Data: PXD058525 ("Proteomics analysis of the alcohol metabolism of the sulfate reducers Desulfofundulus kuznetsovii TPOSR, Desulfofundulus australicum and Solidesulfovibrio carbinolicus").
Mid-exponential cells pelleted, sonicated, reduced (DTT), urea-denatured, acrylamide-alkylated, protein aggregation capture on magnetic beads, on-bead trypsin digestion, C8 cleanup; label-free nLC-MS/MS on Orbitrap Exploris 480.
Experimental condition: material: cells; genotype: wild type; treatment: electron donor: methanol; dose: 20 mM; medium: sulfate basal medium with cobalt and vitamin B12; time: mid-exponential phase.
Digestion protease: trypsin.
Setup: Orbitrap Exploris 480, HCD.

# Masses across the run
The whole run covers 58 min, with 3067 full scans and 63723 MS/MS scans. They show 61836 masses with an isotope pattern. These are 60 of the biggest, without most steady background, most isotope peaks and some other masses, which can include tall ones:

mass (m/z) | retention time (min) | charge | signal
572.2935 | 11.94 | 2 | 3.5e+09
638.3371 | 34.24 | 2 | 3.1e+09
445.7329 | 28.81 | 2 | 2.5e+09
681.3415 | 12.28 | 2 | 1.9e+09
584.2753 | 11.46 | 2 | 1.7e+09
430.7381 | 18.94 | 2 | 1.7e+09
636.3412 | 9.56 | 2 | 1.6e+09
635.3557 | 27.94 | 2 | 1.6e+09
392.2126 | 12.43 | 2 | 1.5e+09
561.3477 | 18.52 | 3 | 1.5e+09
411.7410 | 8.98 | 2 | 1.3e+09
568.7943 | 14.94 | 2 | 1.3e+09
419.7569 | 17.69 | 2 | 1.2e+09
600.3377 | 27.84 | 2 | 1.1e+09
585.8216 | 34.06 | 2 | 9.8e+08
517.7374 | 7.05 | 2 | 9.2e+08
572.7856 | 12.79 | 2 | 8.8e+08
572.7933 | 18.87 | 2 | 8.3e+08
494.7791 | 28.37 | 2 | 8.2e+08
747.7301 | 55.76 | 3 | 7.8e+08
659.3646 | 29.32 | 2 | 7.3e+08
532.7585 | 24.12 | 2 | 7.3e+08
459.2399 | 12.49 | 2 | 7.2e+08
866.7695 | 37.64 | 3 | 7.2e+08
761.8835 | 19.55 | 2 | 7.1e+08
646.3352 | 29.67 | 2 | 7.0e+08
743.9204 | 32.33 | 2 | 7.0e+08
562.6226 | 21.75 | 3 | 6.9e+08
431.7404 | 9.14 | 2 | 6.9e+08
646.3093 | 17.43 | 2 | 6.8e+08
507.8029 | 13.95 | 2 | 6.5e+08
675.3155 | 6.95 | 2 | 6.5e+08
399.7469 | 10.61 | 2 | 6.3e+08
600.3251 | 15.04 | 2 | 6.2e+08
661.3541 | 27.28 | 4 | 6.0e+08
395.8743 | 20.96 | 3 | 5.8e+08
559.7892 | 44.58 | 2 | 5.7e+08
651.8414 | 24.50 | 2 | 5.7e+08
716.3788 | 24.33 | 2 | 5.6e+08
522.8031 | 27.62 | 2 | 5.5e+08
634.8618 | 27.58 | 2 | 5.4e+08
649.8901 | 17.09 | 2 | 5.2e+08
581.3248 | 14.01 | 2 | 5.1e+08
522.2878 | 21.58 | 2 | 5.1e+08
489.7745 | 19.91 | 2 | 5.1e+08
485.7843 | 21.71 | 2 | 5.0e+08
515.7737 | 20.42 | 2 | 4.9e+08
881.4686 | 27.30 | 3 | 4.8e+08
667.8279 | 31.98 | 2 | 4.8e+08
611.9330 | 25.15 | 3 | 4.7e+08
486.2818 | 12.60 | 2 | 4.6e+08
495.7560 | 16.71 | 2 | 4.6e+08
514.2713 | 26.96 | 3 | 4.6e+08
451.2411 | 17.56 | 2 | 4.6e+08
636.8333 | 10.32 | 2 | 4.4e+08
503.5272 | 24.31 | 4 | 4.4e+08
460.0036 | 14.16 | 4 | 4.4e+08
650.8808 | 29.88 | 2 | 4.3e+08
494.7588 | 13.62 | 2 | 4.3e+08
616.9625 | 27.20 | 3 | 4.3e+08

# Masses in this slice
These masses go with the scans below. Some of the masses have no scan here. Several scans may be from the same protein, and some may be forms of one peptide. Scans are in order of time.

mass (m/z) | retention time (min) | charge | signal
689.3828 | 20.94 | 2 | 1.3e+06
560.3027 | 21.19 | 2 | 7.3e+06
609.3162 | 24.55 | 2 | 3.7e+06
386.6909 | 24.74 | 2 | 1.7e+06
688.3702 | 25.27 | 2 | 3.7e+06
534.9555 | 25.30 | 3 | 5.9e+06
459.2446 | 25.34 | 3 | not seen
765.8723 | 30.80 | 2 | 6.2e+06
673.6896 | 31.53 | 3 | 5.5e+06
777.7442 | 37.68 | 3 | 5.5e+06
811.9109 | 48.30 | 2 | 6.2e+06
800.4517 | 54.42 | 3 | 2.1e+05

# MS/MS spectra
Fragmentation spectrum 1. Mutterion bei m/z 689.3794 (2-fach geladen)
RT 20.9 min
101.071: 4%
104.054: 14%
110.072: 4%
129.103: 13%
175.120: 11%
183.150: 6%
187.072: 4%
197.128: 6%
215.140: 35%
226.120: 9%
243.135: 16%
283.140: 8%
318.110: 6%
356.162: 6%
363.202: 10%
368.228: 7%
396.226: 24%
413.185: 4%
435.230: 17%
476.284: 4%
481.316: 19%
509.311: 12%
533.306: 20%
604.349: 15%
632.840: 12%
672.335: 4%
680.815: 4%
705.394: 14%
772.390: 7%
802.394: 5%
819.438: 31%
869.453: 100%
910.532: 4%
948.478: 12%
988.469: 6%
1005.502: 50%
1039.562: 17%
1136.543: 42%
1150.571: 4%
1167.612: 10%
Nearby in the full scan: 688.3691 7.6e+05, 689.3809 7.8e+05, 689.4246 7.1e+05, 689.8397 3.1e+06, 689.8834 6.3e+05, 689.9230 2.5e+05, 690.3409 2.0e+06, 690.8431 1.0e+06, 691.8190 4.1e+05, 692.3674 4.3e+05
What it could be:
1) LPQGLPPQDVSAR | secure
Assignments: y8 at 869.453, b4 at 396.226, a5 at 481.316, y8++ at 435.230, y10 at 1039.562, b5 at 509.311, y12++ at 632.840, y1 at 175.120, y11 at 1167.612, internal PQG at 283.140, a4 at 368.228, a2 at 183.150, Q immonium at 101.071

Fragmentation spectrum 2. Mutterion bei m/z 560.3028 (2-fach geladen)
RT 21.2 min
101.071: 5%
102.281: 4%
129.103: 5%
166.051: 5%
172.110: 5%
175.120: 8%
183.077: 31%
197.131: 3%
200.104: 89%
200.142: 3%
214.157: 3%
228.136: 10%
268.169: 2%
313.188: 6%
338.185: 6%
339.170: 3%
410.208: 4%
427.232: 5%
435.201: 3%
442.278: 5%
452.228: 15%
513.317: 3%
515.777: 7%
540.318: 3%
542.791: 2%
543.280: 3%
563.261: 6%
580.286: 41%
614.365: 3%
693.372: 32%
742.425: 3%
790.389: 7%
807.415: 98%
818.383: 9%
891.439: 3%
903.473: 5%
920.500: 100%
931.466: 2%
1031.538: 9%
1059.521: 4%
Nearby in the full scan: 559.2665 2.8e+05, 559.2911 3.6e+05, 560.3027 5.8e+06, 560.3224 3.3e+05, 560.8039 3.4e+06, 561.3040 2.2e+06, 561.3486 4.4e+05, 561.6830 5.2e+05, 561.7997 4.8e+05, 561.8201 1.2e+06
What it could be:
1) AQINIQNYR | secure
Assignments: y7 at 920.500, y6 at 807.415, b2 at 200.104, y4 at 580.286, y5 at 693.372, b2-NH3 at 183.077, y3 at 452.228, internal IN at 228.136, y8-NH3 at 1031.538, y1 at 175.120, y6-NH3 at 790.389, b3 at 313.188, y4-NH3 at 563.261, y2 at 338.185, y7-NH3 at 903.473, a2 at 172.110, Q immonium at 101.071, b4 at 427.232, b4-NH3 at 410.208, internal IN-CO at 200.142, y3-NH3 at 435.201, b5 at 540.318

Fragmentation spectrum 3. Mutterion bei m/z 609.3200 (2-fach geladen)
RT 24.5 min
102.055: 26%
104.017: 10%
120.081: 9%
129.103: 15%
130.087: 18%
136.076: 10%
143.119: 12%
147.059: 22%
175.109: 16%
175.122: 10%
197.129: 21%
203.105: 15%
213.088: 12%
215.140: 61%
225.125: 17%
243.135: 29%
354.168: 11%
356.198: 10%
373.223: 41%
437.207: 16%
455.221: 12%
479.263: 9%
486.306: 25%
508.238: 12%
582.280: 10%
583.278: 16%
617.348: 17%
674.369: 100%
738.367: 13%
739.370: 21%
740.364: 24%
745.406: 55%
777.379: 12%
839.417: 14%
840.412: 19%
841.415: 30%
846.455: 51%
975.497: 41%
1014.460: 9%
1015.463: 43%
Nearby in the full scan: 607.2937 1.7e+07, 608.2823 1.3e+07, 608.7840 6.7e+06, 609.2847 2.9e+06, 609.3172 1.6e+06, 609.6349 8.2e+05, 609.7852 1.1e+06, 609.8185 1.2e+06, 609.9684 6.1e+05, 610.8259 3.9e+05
What it could be:
1) ELETAGMLPTR | secure
Assignments: y6 at 674.369, a2 at 215.140, y7 at 745.406, y8 at 846.455, y3 at 373.223, y9 at 975.497, b2 at 243.135, a1 at 102.055, y4 at 486.306, b2-H2O at 225.125, y5 at 617.348, b6-H2O at 583.278, b3-H2O at 354.168, y1 at 175.122, y3-NH3 at 356.198

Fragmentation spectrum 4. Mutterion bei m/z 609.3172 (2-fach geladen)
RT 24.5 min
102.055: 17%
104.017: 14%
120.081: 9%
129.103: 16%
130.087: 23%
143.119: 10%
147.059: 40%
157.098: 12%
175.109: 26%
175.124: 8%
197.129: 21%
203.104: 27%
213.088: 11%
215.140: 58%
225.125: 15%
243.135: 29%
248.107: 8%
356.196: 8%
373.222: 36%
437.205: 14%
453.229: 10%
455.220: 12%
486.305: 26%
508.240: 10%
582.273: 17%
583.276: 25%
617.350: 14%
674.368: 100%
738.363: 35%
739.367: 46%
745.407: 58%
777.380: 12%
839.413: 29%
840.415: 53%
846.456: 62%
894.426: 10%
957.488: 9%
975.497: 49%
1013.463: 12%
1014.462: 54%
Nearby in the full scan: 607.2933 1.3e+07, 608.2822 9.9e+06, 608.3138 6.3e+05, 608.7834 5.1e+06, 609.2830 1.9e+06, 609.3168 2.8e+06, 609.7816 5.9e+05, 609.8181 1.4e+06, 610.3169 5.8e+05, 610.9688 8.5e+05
The same precursor as scan 3 and at about the same time. Recurring here: that scan's b2, y3, y4, y5, y6, y7, y8 and y9.
What it could be:
1) ELETAGMLPTR | secure
Assignments: y6 at 674.368, y8 at 846.456, a2 at 215.140, y7 at 745.407, y9 at 975.497, y3 at 373.222, b2 at 243.135, y4 at 486.305, b6-H2O at 583.276, a1 at 102.055, b2-H2O at 225.125, y5 at 617.350, b4-H2O at 455.220, y9-H2O at 957.488, y3-NH3 at 356.196

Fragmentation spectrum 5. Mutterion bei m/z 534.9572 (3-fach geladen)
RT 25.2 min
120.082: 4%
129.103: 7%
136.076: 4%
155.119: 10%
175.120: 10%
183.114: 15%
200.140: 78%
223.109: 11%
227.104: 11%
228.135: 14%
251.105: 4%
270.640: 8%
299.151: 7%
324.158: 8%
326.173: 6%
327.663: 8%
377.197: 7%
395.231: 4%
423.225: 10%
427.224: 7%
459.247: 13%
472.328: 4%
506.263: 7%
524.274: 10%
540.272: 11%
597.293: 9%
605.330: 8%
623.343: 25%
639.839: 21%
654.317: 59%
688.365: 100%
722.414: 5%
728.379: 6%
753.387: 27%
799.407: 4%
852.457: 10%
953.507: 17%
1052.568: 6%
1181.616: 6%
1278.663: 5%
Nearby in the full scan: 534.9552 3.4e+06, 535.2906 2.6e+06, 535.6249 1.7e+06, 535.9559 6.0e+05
What it could be:
1) NLPPEVTVVGGPMHR | secure
Assignments: y13++ at 688.365, a2 at 200.140, y6 at 654.317, y7 at 753.387, internal PPEVTV at 623.343, y12++ at 639.839, y9 at 953.507, b2 at 228.135, y13+++ at 459.247, y4 at 540.272, internal PE at 227.104, y1 at 175.120, internal PPEVT at 524.274, y8 at 852.457, internal PPEV at 423.225, y5 at 597.293, y6++ at 327.663, y4++ at 270.640, internal PPE at 324.158, internal PEVT at 427.224, y7++ at 377.197, y5++ at 299.151, y10 at 1052.568, y11 at 1181.616, internal PEV at 326.173, y12 at 1278.663

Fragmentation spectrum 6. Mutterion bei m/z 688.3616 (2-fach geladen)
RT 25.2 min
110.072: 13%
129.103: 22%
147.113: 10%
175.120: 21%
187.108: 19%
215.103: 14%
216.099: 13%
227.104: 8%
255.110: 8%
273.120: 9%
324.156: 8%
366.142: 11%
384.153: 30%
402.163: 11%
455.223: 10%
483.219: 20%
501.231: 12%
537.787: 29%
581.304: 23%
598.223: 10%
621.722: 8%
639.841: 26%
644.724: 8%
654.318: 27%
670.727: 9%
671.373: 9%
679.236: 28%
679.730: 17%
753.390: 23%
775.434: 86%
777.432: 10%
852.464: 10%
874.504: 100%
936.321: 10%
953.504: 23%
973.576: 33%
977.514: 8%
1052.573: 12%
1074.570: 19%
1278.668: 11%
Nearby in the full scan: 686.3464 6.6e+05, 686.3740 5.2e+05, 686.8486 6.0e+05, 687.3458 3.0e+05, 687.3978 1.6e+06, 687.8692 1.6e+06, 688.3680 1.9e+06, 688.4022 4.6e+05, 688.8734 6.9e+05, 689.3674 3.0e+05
Compared with scan 5, this peptide measures about 227.14 Da lighter. The peaks in common include scan 5's y1, y6, y7, y9, y10, y12 and y12++.
What it could be:
1) PPEVTVVGGPMHR | secure
Assignments: y6 at 654.318, y12++ at 639.841, y9 at 953.504, y7 at 753.390, y1 at 175.120, H immonium at 110.072, y10 at 1052.573, y12 at 1278.668, b3 at 324.156

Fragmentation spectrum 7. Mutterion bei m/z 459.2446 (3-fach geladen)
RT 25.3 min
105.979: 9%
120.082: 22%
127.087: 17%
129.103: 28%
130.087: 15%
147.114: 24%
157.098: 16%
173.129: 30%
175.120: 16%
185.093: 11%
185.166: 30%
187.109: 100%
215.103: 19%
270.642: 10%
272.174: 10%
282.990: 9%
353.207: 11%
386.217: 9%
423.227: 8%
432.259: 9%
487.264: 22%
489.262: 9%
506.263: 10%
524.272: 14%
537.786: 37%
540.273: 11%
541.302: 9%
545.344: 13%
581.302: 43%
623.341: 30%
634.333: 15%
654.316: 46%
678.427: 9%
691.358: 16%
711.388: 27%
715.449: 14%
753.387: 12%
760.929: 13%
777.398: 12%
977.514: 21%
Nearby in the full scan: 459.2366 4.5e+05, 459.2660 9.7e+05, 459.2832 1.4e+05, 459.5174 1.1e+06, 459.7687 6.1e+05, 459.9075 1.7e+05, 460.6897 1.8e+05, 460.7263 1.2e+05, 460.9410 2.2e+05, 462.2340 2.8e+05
Same neutral mass as scan 6, in a different charge state and at about the same time. Recurring here: that scan's y1, y6 and y7.
What it could be:
1) PPEVTVVGGPMHR | secure
Assignments: y6 at 654.316, b6 at 623.341, y1 at 175.120, b5 at 524.272, y7 at 753.387, y4 at 540.273, b5-H2O at 506.263, y4++ at 270.642, b4 at 423.227

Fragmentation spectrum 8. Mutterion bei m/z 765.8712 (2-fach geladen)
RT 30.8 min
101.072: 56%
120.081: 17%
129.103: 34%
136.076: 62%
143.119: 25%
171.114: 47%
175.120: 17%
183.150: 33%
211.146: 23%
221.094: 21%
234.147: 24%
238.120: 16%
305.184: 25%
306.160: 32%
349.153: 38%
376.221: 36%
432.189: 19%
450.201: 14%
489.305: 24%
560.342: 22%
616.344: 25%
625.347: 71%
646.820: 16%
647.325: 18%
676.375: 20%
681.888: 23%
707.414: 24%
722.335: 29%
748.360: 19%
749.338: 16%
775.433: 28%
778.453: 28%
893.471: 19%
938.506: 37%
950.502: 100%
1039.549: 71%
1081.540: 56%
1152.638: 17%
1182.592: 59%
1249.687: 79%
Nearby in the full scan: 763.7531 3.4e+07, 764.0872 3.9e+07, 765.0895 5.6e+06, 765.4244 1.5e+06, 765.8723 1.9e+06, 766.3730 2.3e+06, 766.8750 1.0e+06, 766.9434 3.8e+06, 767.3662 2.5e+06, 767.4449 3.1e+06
What it could be:
1) YGQTMGDAFALAASK | secure
Assignments: y10 at 950.502, Y immonium at 136.076, y12 at 1182.592, Q immonium at 101.072, y11 at 1081.540, b3 at 349.153, y4 at 376.221, y1-H2O at 129.103, y8 at 778.453, y3 at 305.184, y2 at 234.147, y7 at 707.414, y5 at 489.305, y6 at 560.342, b2 at 221.094, y9 at 893.471, b4-H2O at 432.189, y13-H2O++ M+1 at 647.325, F immonium at 120.081, y13-H2O++ at 646.820, b4 at 450.201

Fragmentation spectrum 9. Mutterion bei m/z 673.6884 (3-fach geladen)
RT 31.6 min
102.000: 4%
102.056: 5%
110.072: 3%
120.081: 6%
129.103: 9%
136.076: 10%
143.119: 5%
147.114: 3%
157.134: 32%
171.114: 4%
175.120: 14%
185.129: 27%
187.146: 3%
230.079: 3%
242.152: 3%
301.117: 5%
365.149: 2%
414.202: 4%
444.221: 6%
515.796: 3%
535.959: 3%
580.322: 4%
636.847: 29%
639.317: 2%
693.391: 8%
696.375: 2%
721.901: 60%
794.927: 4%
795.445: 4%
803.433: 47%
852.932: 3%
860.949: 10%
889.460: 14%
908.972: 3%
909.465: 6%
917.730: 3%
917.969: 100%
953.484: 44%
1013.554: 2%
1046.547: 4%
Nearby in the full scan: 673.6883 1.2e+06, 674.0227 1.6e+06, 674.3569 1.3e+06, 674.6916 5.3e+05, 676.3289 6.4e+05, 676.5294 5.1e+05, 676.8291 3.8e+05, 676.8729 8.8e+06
What it could be:
1) LAGGDYGINQFAVLRPGDR | secure
Assignments: y17++ at 917.969, y13++ at 721.901, y14++ at 803.433, y18++ at 953.484, a2 at 157.134, y11++ at 636.847, b2 at 185.129, y16++ at 889.460, y1 at 175.120, Y immonium at 136.076, y15++ at 860.949, y12++ at 693.391, y4 at 444.221, F immonium at 120.081, internal AGGD at 301.117, internal GI-CO at 143.119, y7-NH3 at 795.445, b5 at 414.202, y14-NH3++ at 794.927, internal GI at 171.114, internal GGD at 230.079, y9++ at 515.796, b3 at 242.152, y17-H2O++ at 908.972, y9-NH3 at 1013.554

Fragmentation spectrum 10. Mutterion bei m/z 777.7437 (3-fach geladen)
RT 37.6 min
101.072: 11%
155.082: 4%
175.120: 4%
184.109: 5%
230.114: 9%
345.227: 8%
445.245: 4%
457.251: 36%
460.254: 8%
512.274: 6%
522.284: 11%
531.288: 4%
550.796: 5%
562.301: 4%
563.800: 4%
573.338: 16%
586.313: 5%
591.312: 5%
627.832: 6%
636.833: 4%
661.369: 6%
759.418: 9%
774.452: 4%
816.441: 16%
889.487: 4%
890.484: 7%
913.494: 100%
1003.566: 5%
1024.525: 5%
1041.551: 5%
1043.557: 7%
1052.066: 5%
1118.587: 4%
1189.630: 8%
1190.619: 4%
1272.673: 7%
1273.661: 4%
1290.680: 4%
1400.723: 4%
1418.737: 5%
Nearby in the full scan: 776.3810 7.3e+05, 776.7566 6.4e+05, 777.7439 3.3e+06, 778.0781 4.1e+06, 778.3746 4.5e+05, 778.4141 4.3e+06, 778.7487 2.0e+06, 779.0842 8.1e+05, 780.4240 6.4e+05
What it could be:
1) AGTPLDVHVIDATQPGWLDAVR | secure
Assignments: y8 at 913.494, y8++ at 457.251, y7 at 816.441, y5 at 573.338, a2 at 101.072, y6 at 759.418, b3 at 230.114, y4 at 460.254, y3 at 345.227, b12 at 1189.630, b13-H2O at 1272.673, b9 at 890.484, y9-H2O++ at 512.274, internal PLDVHV at 661.369, b12-H2O++ at 586.313, y9 at 1041.551, b14 at 1418.737, y9-NH3 at 1024.525, b10 at 1003.566, b11-H2O++ at 550.796, b11 at 1118.587, internal PLDVH at 562.301, b13-H2O++ at 636.833, b13 at 1290.680, b14-H2O at 1400.723, y1 at 175.120, internal PG at 155.082

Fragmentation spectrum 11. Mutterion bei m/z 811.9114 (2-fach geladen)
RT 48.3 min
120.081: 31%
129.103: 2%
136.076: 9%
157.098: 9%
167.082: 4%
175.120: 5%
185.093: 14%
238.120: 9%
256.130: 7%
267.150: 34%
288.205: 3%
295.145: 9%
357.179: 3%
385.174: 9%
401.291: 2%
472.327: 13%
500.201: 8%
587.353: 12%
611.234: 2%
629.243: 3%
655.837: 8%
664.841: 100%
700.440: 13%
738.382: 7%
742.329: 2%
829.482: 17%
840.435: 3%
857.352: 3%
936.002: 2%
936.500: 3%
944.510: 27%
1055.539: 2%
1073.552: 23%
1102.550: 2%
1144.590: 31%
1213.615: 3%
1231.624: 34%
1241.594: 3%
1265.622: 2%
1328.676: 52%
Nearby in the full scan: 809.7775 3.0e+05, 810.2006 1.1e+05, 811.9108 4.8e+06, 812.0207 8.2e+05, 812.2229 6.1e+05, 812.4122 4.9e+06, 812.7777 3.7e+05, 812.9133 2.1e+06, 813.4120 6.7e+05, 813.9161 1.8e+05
What it could be:
1) FFPSAEDEIDALLR | secure
Assignments: y12++ at 664.841, y12 at 1328.676, y11 at 1231.624, a2 at 267.150, y10 at 1144.590, F immonium at 120.081, y8 at 944.510, y9 at 1073.552, y7 at 829.482, internal PS at 185.093, y4 at 472.327, y6 at 700.440, y5 at 587.353, b2 at 295.145, internal PSAE at 385.174, internal PS-CO at 157.098, internal PSA-H2O at 238.120, internal PSAED at 500.201, y12-H2O++ at 655.837, internal PSA at 256.130, y13++ at 738.382, y1 at 175.120, internal PS-H2O at 167.082, internal PSAEDE at 629.243, y11-H2O at 1213.615, y2 at 288.205, y3 at 401.291, y9-H2O at 1055.539

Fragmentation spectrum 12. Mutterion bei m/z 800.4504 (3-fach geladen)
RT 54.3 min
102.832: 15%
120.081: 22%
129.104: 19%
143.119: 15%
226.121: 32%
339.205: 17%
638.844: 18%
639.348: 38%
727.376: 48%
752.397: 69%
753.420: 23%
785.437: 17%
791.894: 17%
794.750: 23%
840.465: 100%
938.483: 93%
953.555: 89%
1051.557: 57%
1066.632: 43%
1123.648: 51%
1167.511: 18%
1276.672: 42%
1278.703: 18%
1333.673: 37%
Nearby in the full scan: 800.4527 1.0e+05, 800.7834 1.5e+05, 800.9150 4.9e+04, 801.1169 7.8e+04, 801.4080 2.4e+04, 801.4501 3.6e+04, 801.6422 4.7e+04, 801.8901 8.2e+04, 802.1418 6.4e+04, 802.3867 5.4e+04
What it could be:
1) NRVEDLLILGPQLWTEALYR | probable
Assignments: b7 at 840.465, y7 at 938.483, b8 at 953.555, y6 at 752.397, y8 at 1051.557, b10 at 1123.648, b6 at 727.376, b9 at 1066.632, y10 at 1276.672, y11 at 1333.673, internal PQ at 226.121, precursor-NH3+++ at 794.750, y10++ at 638.844, internal PQL at 339.205

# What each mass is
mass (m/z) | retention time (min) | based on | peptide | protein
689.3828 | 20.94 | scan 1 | LPQGLPPQDVSAR | Branched-chain amino acid ABC transporter substrate-binding protein (A0A4P6HMG3)
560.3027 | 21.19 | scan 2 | AQINIQNYR | Branched-chain amino acid ABC transporter substrate-binding protein (A0A4P6HMG3)
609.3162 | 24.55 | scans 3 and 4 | ELETAGMLPTR | Branched-chain amino acid ABC transporter substrate-binding protein (A0A4P6HMG3)
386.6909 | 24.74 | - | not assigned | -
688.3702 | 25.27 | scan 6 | PPEVTVVGGPMHR | Branched-chain amino acid ABC transporter substrate-binding protein (A0A4P6HMG3)
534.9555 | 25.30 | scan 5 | NLPPEVTVVGGPMHR | Branched-chain amino acid ABC transporter substrate-binding protein (A0A4P6HMG3)
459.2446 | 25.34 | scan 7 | PPEVTVVGGPMHR | Branched-chain amino acid ABC transporter substrate-binding protein (A0A4P6HMG3)
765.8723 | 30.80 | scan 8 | YGQTMGDAFALAASK | Branched-chain amino acid ABC transporter substrate-binding protein (A0A4P6HMG3)
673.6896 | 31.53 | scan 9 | LAGGDYGINQFAVLRPGDR | Branched-chain amino acid ABC transporter substrate-binding protein (A0A4P6HMG3)
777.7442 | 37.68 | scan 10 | AGTPLDVHVIDATQPGWLDAVR | Branched-chain amino acid ABC transporter substrate-binding protein (A0A4P6HMG3)
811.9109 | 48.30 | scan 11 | FFPSAEDEIDALLR | Branched-chain amino acid ABC transporter substrate-binding protein (A0A4P6HMG3)
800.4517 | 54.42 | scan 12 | NRVEDLLILGPQLWTEALYR | Branched-chain amino acid ABC transporter substrate-binding protein (A0A4P6HMG3)

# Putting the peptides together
- Scans 1, 2, 3, 4, 5, 6, 7, 8, 9, 10, 11 and 12: 10 peptides of Branched-chain amino acid ABC transporter substrate-binding protein (C3Y92_07870, A0A4P6HMG3, Solidesulfovibrio carbinolicus). These scans cover residues 99-135, 140-150, 171-218, 276-295, 301-309 and 361-373 of its 492 residues.